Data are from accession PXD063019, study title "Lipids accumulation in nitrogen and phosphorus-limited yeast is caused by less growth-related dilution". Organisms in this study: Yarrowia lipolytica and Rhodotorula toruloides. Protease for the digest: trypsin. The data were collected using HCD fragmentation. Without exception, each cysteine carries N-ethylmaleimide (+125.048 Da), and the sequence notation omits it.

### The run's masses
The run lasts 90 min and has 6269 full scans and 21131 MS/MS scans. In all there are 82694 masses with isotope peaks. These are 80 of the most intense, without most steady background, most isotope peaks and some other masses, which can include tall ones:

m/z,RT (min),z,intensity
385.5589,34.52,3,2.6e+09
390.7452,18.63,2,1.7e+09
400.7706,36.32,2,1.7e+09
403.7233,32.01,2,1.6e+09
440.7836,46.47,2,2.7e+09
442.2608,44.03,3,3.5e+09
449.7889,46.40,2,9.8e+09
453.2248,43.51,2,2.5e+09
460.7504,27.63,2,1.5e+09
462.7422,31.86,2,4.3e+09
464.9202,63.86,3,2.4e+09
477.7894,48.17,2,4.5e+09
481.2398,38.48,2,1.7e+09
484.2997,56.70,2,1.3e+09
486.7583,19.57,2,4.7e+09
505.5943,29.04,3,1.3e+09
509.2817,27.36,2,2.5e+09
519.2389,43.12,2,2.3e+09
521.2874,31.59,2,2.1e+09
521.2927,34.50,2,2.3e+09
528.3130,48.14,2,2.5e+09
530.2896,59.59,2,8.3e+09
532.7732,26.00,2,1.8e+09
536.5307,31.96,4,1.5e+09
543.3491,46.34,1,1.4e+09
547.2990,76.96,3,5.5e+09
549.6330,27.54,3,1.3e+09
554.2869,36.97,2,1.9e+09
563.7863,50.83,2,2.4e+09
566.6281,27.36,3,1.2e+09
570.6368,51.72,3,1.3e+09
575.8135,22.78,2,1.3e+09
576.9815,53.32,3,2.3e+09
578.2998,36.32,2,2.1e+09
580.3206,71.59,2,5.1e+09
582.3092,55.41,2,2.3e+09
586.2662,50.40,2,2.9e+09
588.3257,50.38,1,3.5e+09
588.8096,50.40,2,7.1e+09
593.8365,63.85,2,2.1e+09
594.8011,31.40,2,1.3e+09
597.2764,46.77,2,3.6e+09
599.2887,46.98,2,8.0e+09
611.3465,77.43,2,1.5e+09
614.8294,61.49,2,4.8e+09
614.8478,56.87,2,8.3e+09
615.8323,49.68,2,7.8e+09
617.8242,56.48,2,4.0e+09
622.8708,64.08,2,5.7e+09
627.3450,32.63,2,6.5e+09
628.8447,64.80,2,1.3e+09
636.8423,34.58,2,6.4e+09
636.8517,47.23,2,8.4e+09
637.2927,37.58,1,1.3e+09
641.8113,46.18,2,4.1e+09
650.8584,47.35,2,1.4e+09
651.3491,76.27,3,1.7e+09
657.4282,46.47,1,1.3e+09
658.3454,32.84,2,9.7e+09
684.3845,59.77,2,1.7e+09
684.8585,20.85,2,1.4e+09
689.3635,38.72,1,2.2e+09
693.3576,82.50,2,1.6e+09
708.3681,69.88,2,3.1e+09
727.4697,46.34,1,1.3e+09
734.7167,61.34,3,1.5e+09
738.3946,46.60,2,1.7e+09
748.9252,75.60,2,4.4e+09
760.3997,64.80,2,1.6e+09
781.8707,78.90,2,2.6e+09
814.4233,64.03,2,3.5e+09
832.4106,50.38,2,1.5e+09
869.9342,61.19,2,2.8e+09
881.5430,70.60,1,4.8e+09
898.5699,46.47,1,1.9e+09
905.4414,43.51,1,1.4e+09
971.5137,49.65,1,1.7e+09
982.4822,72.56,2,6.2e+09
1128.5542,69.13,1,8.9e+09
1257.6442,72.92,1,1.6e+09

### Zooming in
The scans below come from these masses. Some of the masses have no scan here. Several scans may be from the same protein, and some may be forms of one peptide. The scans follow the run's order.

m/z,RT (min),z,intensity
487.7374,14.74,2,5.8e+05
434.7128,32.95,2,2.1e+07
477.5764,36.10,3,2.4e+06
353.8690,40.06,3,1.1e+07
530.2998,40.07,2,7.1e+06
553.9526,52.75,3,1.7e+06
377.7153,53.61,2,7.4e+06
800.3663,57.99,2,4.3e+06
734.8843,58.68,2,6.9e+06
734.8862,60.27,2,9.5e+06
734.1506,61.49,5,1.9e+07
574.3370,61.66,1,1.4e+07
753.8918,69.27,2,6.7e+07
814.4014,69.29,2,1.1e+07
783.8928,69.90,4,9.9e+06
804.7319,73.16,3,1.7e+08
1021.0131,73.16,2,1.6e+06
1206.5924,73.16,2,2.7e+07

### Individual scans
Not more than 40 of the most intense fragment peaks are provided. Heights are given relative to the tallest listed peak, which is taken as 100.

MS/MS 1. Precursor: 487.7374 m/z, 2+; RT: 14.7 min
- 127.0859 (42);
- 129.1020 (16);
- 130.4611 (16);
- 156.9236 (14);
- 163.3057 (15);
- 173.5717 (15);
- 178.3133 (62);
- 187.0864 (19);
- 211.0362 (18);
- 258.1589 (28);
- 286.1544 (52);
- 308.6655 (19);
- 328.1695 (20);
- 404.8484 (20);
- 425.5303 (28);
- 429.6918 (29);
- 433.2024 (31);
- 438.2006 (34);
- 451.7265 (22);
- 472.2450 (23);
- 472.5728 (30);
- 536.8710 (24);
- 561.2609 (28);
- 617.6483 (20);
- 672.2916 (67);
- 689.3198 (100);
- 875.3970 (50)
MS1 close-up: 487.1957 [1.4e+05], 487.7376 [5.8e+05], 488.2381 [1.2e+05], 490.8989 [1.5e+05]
Fragment matches: 129.1020 = y1-18, 258.1589 = a2, 286.1544 = b2, 429.6918 = y7-17^2, 433.2024 = y4, 438.2006 = y7^2, 561.2609 = y5, 672.2916 = y6-17, 689.3198 = y6, 875.3970 = y7
Shortlist:
1. VWQQGNDK 0.85
2. another sequence or form 0.15
From: Putative Exopolyphosphatase (FGENESH: predicted gene_6.365, A0A0K3CG82)

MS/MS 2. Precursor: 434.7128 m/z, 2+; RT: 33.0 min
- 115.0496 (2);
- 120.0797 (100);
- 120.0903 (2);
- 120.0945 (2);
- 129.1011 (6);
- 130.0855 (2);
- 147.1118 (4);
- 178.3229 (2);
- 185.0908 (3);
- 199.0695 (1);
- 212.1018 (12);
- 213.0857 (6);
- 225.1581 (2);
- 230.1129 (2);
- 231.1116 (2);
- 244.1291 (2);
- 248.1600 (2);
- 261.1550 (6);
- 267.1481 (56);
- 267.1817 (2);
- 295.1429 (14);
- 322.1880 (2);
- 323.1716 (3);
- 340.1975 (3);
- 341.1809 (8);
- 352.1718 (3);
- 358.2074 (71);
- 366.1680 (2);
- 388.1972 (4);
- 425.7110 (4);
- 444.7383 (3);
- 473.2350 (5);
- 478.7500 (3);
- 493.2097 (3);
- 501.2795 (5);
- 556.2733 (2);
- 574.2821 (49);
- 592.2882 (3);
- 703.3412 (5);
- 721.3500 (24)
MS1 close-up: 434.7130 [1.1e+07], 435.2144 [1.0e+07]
Fragment matches: 120.0797 = imm(F), 129.1011 = y1-18, 130.0855 = y1-17, 147.1118 = y1, 185.0908 = int. DP-28, 212.1018 = int. PN, 213.0857 = int. DP, 244.1291 = y2-17, 261.1550 = y2, 267.1481 = a2, 295.1429 = b2, 340.1975 = y3-18, 341.1809 = y3-17, 352.1718 = y6-18^2, 358.2074 = y3, 425.7110 = prec-18^2, 473.2350 = y4, 493.2097 = b4-18, 556.2733 = y5-18, 574.2821 = y5, 703.3412 = y6-18, 721.3500 = y6
Shortlist:
1. FFTDPNK 0.99
From: chitinase (FGENESH: predicted gene_3.292, A0A0K3CBQ9)

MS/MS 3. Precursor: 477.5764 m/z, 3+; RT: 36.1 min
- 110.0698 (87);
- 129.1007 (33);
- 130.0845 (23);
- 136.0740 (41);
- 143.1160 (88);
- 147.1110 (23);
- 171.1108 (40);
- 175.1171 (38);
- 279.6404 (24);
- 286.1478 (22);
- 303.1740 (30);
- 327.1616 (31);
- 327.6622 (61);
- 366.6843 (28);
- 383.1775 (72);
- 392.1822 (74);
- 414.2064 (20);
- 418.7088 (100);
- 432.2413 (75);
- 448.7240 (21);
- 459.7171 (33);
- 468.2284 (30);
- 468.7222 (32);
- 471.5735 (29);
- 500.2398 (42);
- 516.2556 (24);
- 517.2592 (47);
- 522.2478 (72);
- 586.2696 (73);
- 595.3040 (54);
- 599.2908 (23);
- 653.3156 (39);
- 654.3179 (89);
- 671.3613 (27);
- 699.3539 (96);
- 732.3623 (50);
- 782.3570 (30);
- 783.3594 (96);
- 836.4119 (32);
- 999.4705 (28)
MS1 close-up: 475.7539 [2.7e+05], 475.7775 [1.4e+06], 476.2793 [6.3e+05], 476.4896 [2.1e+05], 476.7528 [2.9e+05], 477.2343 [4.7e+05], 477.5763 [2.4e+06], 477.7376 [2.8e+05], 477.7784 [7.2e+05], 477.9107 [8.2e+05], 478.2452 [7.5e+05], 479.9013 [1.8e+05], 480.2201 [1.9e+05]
Fragment matches: 110.0698 = imm(H), 129.1007 = y1-18, 130.0845 = y1-17, 136.0740 = imm(Y), 147.1110 = y1, 286.1478 = b2, 366.6843 = y6^2, 418.7088 = b6^2, 432.2413 = y4, 471.5735 = prec-18^3, 500.2398 = b7^2, 586.2696 = b4, 595.3040 = y5, 599.2908 = b9^2, 671.3613 = a5, 699.3539 = b5, 732.3623 = y6, 836.4119 = b6, 999.4705 = b7
Shortlist:
1. RENWLHYPTSK 0.99
From: chitinase (FGENESH: predicted gene_3.292, A0A0K3CBQ9)

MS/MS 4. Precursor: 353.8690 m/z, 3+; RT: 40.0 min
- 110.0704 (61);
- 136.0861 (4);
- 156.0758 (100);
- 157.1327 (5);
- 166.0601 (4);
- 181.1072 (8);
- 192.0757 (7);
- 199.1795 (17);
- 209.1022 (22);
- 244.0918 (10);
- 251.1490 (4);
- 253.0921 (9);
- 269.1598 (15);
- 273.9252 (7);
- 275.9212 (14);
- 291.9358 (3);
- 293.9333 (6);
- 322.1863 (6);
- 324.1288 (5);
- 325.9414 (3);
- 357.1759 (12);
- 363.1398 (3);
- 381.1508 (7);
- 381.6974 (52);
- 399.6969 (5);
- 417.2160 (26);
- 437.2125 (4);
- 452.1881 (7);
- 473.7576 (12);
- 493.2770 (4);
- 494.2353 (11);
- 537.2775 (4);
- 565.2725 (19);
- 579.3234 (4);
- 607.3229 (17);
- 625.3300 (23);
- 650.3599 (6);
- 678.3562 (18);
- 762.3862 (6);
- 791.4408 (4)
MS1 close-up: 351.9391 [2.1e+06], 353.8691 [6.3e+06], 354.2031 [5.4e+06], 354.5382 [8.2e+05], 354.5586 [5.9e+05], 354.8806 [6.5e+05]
Fragment matches: 110.0704 = imm(H), 156.0758 = y1, 181.1072 = int. AH-28, 199.1795 = a2, 209.1022 = int. AH, 244.0918 = int. DQ, 251.1490 = y2-18, 253.0921 = int. HD, 269.1598 = y2, 322.1863 = int. LAH, 324.1288 = int. AHD, 357.1759 = int. DQL, 381.1508 = int. HDQ, 381.6974 = y6^2, 417.2160 = y7^2, 437.2125 = int. LAHD, 452.1881 = int. AHDQ, 473.7576 = y8^2, 493.2770 = y4-17, 494.2353 = int. HDQL, 607.3229 = y5-18, 625.3300 = y5, 650.3599 = a6, 678.3562 = b6, 762.3862 = y6, 791.4408 = b7
Shortlist:
1. LLAHDQLLH 0.85
2. LIAHDQLLH 0.10
The sequence fits with Ile and with Leu.
From: ATP-dependent RNA helicase (FGENESH: predicted gene_10.327, A0A0K3CIY5)

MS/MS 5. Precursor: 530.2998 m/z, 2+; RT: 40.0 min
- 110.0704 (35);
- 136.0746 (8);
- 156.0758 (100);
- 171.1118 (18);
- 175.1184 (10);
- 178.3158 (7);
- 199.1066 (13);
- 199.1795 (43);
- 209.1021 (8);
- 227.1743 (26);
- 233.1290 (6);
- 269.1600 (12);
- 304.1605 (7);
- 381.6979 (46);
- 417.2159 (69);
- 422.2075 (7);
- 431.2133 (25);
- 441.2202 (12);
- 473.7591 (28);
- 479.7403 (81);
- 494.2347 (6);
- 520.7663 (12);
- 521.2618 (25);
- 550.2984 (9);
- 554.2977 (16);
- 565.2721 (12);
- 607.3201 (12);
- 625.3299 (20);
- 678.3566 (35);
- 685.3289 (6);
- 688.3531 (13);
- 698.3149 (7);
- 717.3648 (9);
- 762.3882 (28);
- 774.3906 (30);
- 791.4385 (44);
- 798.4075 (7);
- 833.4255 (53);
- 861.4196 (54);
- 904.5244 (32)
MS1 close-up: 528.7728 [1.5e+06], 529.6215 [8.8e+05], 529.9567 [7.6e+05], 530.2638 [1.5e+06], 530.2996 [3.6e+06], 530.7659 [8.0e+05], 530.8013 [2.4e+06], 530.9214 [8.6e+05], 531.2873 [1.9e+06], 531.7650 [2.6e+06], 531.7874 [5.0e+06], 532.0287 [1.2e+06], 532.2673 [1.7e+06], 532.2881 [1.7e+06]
The same neutral mass as scan 4, at another charge and at about the same time. The peaks in common include scan 4's b7, y1, y2, y5, y6, y6^2, y7^2 and y8^2.
Fragment matches: 110.0704 = imm(H), 156.0758 = y1, 199.1795 = a2, 209.1021 = int. AH, 227.1743 = b2, 269.1600 = y2, 304.1605 = y5-18^2, 381.6979 = y6^2, 417.2159 = y7^2, 473.7591 = y8^2, 494.2347 = int. HDQL, 550.2984 = b5, 607.3201 = y5-18, 625.3299 = y5, 678.3566 = b6, 762.3882 = y6, 791.4385 = b7, 833.4255 = y7, 904.5244 = b8
Shortlist:
1. LLAHDQLLH 0.85
2. LIAHDQLLH 0.10
The sequence fits with Ile and with Leu.
From: ATP-dependent RNA helicase (FGENESH: predicted gene_10.327, A0A0K3CIY5)

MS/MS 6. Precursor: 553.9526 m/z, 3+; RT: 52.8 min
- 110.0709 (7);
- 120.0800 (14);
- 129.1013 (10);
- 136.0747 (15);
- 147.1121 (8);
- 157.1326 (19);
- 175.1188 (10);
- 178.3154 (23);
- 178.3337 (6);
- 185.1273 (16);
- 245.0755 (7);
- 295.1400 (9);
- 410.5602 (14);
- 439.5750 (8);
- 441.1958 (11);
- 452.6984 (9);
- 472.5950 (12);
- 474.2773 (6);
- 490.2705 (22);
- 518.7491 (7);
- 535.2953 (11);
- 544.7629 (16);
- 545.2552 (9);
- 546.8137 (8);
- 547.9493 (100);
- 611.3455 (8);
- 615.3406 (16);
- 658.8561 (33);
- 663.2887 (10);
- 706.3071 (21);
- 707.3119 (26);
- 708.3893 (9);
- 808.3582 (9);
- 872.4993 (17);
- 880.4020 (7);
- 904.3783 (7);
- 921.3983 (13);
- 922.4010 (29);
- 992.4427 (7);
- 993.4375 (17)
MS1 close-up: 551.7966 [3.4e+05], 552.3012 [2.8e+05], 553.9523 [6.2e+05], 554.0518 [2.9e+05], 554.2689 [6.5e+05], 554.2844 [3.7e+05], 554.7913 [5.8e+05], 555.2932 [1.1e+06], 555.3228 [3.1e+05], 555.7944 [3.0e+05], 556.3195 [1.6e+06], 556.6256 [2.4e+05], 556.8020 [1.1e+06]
Fragment matches: 110.0709 = imm(H), 136.0747 = imm(Y), 175.1188 = y1, 245.0755 = b2, 439.5750 = y11^3, 472.5950 = y12^3, 490.2705 = y8^2, 546.8137 = y9^2, 547.9493 = prec-18^3, 615.3406 = y10^2, 658.8561 = y11^2, 708.3893 = y12^2
Shortlist:
1. EDVSHLSGYDLLRR 0.90
From: Putative Exopolyphosphatase (FGENESH: predicted gene_6.365, A0A0K3CG82)

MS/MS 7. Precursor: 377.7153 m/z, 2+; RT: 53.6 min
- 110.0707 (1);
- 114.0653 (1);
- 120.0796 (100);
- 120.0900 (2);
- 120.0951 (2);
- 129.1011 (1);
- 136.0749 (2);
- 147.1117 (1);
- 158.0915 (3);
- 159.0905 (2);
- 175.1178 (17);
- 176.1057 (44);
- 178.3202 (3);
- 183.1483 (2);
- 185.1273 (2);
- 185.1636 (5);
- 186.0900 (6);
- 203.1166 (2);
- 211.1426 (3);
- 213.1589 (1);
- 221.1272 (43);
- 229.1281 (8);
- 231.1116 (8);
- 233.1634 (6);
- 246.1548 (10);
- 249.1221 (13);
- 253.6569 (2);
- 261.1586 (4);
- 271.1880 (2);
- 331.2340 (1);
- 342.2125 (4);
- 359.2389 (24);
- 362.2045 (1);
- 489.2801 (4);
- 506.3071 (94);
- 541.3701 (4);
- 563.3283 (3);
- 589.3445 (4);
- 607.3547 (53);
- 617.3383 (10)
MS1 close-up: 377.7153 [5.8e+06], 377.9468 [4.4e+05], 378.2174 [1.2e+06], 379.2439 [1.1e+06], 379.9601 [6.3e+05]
Fragment matches: no ion series assigned
Shortlist: unassigned

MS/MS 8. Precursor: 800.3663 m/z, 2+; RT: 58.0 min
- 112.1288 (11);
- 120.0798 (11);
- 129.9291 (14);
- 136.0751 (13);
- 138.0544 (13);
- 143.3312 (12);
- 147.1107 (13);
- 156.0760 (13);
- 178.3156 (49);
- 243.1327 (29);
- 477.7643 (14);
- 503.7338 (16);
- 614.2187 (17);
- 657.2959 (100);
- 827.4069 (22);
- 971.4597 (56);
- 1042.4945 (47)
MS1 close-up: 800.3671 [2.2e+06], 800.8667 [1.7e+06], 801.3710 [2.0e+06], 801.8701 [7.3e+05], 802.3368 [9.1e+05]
Fragment matches: 120.0798 = imm(F), 156.0760 = y1, 243.1327 = b2, 657.2959 = y6, 827.4069 = y8, 971.4597 = y10, 1042.4945 = y11
Shortlist:
1. LEEDAAGSGIPDAFAH 0.90
From: Spliceosome associated protein (FGENESH: predicted gene_4.217, A0A0K3CDF8)

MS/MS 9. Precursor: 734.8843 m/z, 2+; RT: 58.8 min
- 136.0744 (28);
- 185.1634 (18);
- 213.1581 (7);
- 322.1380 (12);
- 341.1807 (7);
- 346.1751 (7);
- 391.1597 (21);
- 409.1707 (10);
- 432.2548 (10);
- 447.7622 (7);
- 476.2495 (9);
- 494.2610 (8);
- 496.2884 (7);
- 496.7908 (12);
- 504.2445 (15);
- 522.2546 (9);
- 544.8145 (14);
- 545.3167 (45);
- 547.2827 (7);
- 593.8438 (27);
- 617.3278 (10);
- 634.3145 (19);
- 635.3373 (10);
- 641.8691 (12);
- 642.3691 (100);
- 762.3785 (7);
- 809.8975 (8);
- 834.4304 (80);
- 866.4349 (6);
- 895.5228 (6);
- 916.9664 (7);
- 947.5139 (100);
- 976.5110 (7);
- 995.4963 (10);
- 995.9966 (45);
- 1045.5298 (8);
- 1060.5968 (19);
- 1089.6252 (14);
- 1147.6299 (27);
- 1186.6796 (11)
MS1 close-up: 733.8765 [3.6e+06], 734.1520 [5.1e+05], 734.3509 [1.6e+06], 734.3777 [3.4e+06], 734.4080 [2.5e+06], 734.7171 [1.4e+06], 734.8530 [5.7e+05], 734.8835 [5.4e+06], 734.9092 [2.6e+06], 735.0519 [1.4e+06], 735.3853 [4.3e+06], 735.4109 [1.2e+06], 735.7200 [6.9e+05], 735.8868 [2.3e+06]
Fragment matches: 136.0744 = imm(Y), 185.1634 = int. LV-28, 213.1581 = int. LV, 322.1380 = b3, 391.1597 = b4-18, 409.1707 = b4, 432.2548 = y4, 494.2610 = a5, 504.2445 = b5-18, 522.2546 = b5, 547.2827 = y5, 617.3278 = b6-18, 634.3145 = y6, 635.3373 = b6, 834.4304 = y8, 947.5139 = y9, 1060.5968 = y10, 1147.6299 = y11
Shortlist:
1. TGYSILVTSDVSAR 0.99
From: ATP-dependent RNA helicase (FGENESH: predicted gene_10.327, A0A0K3CIY5)

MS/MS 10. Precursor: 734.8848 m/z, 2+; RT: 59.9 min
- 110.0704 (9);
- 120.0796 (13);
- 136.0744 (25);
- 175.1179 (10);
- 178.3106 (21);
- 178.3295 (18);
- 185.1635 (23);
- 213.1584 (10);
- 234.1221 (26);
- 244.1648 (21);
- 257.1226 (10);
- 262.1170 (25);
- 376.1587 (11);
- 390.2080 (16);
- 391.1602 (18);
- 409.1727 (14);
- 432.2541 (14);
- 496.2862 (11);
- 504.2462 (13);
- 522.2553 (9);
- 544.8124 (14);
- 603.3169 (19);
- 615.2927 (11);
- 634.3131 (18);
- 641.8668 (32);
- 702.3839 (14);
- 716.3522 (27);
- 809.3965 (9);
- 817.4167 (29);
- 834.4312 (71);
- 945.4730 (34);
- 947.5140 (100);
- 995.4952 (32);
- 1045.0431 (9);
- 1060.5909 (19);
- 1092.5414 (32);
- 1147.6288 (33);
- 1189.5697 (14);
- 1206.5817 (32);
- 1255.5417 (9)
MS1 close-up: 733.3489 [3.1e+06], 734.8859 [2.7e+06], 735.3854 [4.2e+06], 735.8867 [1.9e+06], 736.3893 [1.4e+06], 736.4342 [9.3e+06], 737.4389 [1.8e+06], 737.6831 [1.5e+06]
Same precursor as scan 9. Shared peaks include scan 9's b4, b5, y4, y6, y8, y9, y10 and y11.
Fragment matches: 136.0744 = imm(Y), 175.1179 = y1, 185.1635 = int. LV-28, 213.1584 = int. LV, 391.1602 = b4-18, 409.1727 = b4, 432.2541 = y4, 504.2462 = b5-18, 522.2553 = b5, 634.3131 = y6, 834.4312 = y8, 947.5140 = y9, 1060.5909 = y10, 1147.6288 = y11
Shortlist:
1. TGYSILVTSDVSAR 0.99
From: ATP-dependent RNA helicase (FGENESH: predicted gene_10.327, A0A0K3CIY5)

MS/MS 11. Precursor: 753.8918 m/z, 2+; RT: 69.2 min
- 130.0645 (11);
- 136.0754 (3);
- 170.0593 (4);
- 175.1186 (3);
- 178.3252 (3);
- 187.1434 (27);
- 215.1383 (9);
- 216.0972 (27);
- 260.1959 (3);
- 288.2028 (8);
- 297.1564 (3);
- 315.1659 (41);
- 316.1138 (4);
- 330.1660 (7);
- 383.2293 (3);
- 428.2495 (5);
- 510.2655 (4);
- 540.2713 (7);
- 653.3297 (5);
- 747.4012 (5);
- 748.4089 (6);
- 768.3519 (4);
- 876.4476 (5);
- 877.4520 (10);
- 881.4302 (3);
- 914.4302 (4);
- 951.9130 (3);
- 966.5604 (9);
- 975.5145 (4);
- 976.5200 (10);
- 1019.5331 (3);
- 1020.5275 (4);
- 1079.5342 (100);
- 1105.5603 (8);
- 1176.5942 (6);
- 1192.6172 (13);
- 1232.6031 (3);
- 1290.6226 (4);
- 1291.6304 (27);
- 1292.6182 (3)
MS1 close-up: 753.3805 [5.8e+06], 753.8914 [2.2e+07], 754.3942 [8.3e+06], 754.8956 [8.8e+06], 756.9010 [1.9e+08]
Fragment matches: 136.0754 = imm(Y), 175.1186 = y1, 216.0972 = b2, 288.2028 = y2, 297.1564 = b3-18, 315.1659 = b3, 428.2495 = b4, 540.2713 = y9^2, 653.3297 = y5, 768.3519 = y6, 881.4302 = y7, 1079.5342 = y9, 1192.6172 = y10
Shortlist:
1. TNVLPTLDSYDIR 0.99
From: ATP-dependent RNA helicase (FGENESH: predicted gene_10.327, A0A0K3CIY5)
Another precursor seems to contribute: TIDAEVEGEMAVLK, 2+, precursor 752.88. Ions: 215.1383 = b2, 260.1959 = y2, 330.1660 = b3, 747.4012 = y7, 876.4476 = y8, 975.5145 = y9, 1290.6226 = y12

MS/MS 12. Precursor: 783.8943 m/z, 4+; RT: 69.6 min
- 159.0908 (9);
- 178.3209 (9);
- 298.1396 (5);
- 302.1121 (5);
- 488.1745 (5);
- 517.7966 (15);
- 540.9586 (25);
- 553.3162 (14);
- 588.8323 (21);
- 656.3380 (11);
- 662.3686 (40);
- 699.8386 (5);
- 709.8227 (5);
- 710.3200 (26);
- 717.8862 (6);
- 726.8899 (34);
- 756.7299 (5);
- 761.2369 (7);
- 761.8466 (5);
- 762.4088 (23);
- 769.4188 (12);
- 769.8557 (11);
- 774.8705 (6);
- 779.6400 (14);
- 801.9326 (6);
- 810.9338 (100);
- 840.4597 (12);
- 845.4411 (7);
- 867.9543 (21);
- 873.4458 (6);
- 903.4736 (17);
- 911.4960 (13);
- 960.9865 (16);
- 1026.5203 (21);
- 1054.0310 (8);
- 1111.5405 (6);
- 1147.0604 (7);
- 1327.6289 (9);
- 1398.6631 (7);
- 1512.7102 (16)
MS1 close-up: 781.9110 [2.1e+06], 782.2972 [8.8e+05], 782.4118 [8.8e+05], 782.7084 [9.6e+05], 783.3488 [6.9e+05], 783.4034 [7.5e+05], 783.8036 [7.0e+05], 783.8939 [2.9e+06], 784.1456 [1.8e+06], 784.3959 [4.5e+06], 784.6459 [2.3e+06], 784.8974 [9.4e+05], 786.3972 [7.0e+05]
Fragment matches: 159.0908 = imm(W), 298.1396 = int. PAE, 302.1121 = int. DW, 488.1745 = int. ADWD, 517.7966 = y10^2, 540.9586 = y16^3, 553.3162 = y11^2, 588.8323 = y12^2, 656.3380 = b5, 662.3686 = y13^2, 699.8386 = b12^2, 717.8862 = y14-18^2, 726.8899 = y14^2, 762.4088 = y15^2, 769.4188 = b6, 779.6400 = prec-17^4, 801.9326 = y16-18^2, 810.9338 = y16^2, 840.4597 = b7, 867.9543 = y17^2, 903.4736 = y18^2, 911.4960 = b8, 960.9865 = y19^2, 1026.5203 = b9, 1054.0310 = y20^2, 1111.5405 = y21^2, 1327.6289 = b11, 1398.6631 = b12, 1512.7102 = b13
Shortlist:
1. RELEQLAADWDANPAEFAAPPAAAAPQRR 0.99
From: ATP-dependent RNA helicase (FGENESH: predicted gene_10.327, A0A0K3CIY5)

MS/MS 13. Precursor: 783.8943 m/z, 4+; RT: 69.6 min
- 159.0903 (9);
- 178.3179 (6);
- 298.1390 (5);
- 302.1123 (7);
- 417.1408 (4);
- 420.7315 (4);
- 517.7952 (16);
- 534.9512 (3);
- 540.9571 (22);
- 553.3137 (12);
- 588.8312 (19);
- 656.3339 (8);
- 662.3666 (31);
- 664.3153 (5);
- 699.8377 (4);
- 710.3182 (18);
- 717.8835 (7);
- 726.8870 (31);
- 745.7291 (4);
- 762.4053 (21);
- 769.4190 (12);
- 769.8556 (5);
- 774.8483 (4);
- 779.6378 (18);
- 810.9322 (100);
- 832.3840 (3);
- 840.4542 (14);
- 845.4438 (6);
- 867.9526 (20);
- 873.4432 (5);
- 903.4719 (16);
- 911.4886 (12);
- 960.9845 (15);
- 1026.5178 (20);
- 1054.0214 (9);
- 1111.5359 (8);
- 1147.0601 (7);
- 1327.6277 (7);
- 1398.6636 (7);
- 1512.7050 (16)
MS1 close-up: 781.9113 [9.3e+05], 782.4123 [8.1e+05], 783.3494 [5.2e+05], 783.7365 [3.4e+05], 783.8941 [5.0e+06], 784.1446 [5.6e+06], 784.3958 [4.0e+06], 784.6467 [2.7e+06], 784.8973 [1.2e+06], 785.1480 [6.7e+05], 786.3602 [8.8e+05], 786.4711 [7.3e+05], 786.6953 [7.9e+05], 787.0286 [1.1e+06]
Same precursor as scan 12 and at about the same time. The peaks in common include scan 12's y15^2, y16^2, y16^3, y17^2, y18^2, y19^2, y20^2 and y21^2.
Fragment matches: 159.0903 = imm(W), 298.1390 = int. PAE, 302.1123 = int. DW, 417.1408 = int. DWD, 420.7315 = b7^2, 517.7952 = y10^2, 540.9571 = y16^3, 553.3137 = y11^2, 588.8312 = y12^2, 656.3339 = b5, 662.3666 = y13^2, 664.3153 = b11^2, 699.8377 = b12^2, 717.8835 = y14-18^2, 726.8870 = y14^2, 762.4053 = y15^2, 769.4190 = b6, 779.6378 = prec-17^4, 810.9322 = y16^2, 832.3840 = b15-17^2, 840.4542 = b7, 867.9526 = y17^2, 903.4719 = y18^2, 911.4886 = b8, 960.9845 = y19^2, 1026.5178 = b9, 1054.0214 = y20^2, 1111.5359 = y21^2, 1327.6277 = b11, 1398.6636 = b12, 1512.7050 = b13
Shortlist:
1. RELEQLAADWDANPAEFAAPPAAAAPQRR 0.99
From: ATP-dependent RNA helicase (FGENESH: predicted gene_10.327, A0A0K3CIY5)

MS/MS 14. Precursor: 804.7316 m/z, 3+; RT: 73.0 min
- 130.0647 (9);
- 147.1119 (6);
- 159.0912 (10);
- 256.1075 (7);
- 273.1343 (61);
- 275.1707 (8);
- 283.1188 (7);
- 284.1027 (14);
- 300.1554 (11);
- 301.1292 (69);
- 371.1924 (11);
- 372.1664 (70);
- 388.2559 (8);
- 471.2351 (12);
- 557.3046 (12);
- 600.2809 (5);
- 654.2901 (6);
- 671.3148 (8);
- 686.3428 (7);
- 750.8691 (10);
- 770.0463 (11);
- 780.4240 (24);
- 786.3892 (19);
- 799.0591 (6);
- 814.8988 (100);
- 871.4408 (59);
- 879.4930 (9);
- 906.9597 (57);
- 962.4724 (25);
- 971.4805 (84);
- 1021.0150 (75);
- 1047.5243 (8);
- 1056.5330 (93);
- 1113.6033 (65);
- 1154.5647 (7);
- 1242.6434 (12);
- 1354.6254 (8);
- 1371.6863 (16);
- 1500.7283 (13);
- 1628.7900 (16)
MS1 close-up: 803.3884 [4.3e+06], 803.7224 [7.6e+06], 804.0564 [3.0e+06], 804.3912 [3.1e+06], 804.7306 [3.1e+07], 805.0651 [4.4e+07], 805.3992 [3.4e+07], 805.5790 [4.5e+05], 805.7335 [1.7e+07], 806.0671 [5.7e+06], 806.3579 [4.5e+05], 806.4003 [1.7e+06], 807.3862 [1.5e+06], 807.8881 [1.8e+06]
Fragment matches: 147.1119 = y1, 159.0912 = imm(W), 273.1343 = a2, 275.1707 = y2, 283.1188 = b2-18, 284.1027 = b2-17, 300.1554 = int. AVE, 301.1292 = b2, 371.1924 = int. AVEA, 372.1664 = b3, 388.2559 = y3, 471.2351 = b4, 557.3046 = y10^2, 600.2809 = b5, 654.2901 = b6-17, 671.3148 = b6, 686.3428 = y12^2, 750.8691 = y13^2, 780.4240 = y7, 786.3892 = y14^2, 799.0591 = prec-17^3, 814.8988 = y15^2, 871.4408 = y16^2, 879.4930 = y8, 906.9597 = y17^2, 962.4724 = y18-18^2, 971.4805 = y18^2, 1021.0150 = y19^2, 1047.5243 = y20-18^2, 1056.5330 = y20^2, 1113.6033 = y10, 1242.6434 = y11, 1371.6863 = y12, 1500.7283 = y13, 1628.7900 = y15
Shortlist:
1. NWAVEALGAEEEPHVSSAFLQK 0.99
From: ATP-dependent RNA helicase (FGENESH: predicted gene_10.327, A0A0K3CIY5)

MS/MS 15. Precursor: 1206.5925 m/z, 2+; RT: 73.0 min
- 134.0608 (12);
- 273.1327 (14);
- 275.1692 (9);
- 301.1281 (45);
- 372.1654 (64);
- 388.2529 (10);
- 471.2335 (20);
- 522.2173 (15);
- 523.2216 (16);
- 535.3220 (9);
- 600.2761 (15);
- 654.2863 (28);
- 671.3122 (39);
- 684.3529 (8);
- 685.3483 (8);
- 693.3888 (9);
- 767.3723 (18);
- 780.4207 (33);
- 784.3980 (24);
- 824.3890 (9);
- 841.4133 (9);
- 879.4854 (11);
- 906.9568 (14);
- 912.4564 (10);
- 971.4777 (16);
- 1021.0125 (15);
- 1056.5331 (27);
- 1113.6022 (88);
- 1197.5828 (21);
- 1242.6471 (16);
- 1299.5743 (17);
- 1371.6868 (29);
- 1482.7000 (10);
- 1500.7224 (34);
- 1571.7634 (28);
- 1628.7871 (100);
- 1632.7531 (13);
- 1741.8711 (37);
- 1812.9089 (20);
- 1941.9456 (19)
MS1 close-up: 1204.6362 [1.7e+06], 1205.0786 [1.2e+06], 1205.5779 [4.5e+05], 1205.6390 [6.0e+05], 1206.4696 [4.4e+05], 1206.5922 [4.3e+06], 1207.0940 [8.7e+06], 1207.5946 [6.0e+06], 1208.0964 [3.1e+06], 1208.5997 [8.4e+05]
Same neutral mass as scan 14, at another charge and at about the same time. Shared peaks include that scan's y11, y12, y13, y15, y17^2, y18^2, y19^2 and y20^2.
Fragment matches: 273.1327 = a2, 275.1692 = y2, 301.1281 = b2, 372.1654 = b3, 388.2529 = y3, 471.2335 = b4, 535.3220 = y4, 600.2761 = b5, 654.2863 = b6-17, 671.3122 = b6, 693.3888 = y6, 767.3723 = b7-17, 780.4207 = y7, 784.3980 = b7, 824.3890 = b8-17, 841.4133 = b8, 879.4854 = y8, 906.9568 = y17^2, 912.4564 = b9, 971.4777 = y18^2, 1021.0125 = y19^2, 1056.5331 = y20^2, 1113.6022 = y10, 1197.5828 = prec-18^2, 1242.6471 = y11, 1299.5743 = b12, 1371.6868 = y12, 1500.7224 = y13, 1571.7634 = y14, 1628.7871 = y15, 1632.7531 = b15, 1741.8711 = y16, 1812.9089 = y17, 1941.9456 = y18
Shortlist:
1. NWAVEALGAEEEPHVSSAFLQK 0.99
From: ATP-dependent RNA helicase (FGENESH: predicted gene_10.327, A0A0K3CIY5)

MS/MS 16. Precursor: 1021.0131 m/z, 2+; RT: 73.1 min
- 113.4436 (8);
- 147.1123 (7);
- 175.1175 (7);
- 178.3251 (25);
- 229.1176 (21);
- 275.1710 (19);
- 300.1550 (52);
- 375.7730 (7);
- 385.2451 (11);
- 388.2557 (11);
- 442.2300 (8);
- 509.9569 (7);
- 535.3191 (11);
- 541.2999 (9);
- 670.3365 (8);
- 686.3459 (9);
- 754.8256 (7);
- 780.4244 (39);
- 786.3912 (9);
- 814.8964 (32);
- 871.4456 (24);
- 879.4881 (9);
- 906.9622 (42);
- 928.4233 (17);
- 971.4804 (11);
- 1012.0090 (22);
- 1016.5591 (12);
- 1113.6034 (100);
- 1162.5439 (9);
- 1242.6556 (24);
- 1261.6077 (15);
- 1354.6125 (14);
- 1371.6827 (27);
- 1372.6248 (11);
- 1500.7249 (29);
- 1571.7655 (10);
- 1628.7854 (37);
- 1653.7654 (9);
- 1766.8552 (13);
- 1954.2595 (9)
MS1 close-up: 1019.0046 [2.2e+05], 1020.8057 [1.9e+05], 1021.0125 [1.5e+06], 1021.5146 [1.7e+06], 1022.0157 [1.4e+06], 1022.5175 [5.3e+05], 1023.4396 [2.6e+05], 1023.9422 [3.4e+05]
Compared with scan 15, this peptide measures about 371.16 Da lighter. The two peak together, so the shorter may have broken off the longer in the ion source. Recurring here: that scan's y10, y11, y12, y13, y14, y15, y17^2 and y18^2. Moved by the same mass: that scan's b5 to 229.1176 (b2 here), b6 to 300.1550 (b3 here), b9 to 541.2999 (b6 here), b12 to 928.4233 (b9 here), b15 to 1261.6077 (b12 here).
Fragment matches: 147.1123 = y1, 229.1176 = b2, 275.1710 = y2, 300.1550 = b3, 388.2557 = y3, 535.3191 = y4, 541.2999 = b6, 670.3365 = b7, 686.3459 = y12^2, 780.4244 = y7, 786.3912 = y14^2, 814.8964 = y15^2, 871.4456 = y16^2, 879.4881 = y8, 906.9622 = y17^2, 928.4233 = b9, 971.4804 = y18^2, 1012.0090 = prec-18^2, 1016.5591 = y9, 1113.6034 = y10, 1162.5439 = b11, 1242.6556 = y11, 1261.6077 = b12, 1371.6827 = y12, 1500.7249 = y13, 1571.7655 = y14, 1628.7854 = y15, 1653.7654 = b16, 1766.8552 = b17
Shortlist:
1. VEALGAEEEPHVSSAFLQK 0.99
From: ATP-dependent RNA helicase (FGENESH: predicted gene_10.327, A0A0K3CIY5)

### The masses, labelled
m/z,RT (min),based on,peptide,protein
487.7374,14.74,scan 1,VWQQGNDK,Putative Exopolyphosphatase (A0A0K3CG82)
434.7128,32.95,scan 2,FFTDPNK,chitinase (A0A0K3CBQ9)
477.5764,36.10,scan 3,RENWLHYPTSK,chitinase (A0A0K3CBQ9)
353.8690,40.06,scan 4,LLAHDQLLH,ATP-dependent RNA helicase (A0A0K3CIY5)
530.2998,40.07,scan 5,LLAHDQLLH,ATP-dependent RNA helicase (A0A0K3CIY5)
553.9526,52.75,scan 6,EDVSHLSGYDLLRR,Putative Exopolyphosphatase (A0A0K3CG82)
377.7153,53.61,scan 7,unknown,-
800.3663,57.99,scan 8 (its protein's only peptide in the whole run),LEEDAAGSGIPDAFAH,Spliceosome associated protein (A0A0K3CDF8) (rests on one peptide)
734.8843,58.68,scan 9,TGYSILVTSDVSAR,ATP-dependent RNA helicase (A0A0K3CIY5)
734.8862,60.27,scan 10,TGYSILVTSDVSAR,ATP-dependent RNA helicase (A0A0K3CIY5)
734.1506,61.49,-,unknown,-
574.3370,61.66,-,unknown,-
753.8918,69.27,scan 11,TNVLPTLDSYDIR,ATP-dependent RNA helicase (A0A0K3CIY5)
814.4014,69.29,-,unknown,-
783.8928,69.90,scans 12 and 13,RELEQLAADWDANPAEFAAPPAAAAPQRR,ATP-dependent RNA helicase (A0A0K3CIY5)
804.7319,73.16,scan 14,NWAVEALGAEEEPHVSSAFLQK,ATP-dependent RNA helicase (A0A0K3CIY5)
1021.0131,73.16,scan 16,VEALGAEEEPHVSSAFLQK,ATP-dependent RNA helicase (A0A0K3CIY5)
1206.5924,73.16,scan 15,NWAVEALGAEEEPHVSSAFLQK,ATP-dependent RNA helicase (A0A0K3CIY5)

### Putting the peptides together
- Scans 1 and 6: 2 peptides of Putative Exopolyphosphatase (FGENESH: predicted gene_6.365, A0A0K3CG82). These scans cover residues 265-278 and 403-410 of its 432 residues.
- Scans 2 and 3: 2 peptides of chitinase (FGENESH: predicted gene_3.292, A0A0K3CBQ9). These scans cover residues 309-315 and 447-457 of its 466 residues.
- Scans 4, 5, 9, 10, 11, 12, 13, 14, 15 and 16: 6 peptides of ATP-dependent RNA helicase (FGENESH: predicted gene_10.327, A0A0K3CIY5). These scans cover residues 375-383, 454-467, 536-564, 599-611 and 641-662 of its 756 residues.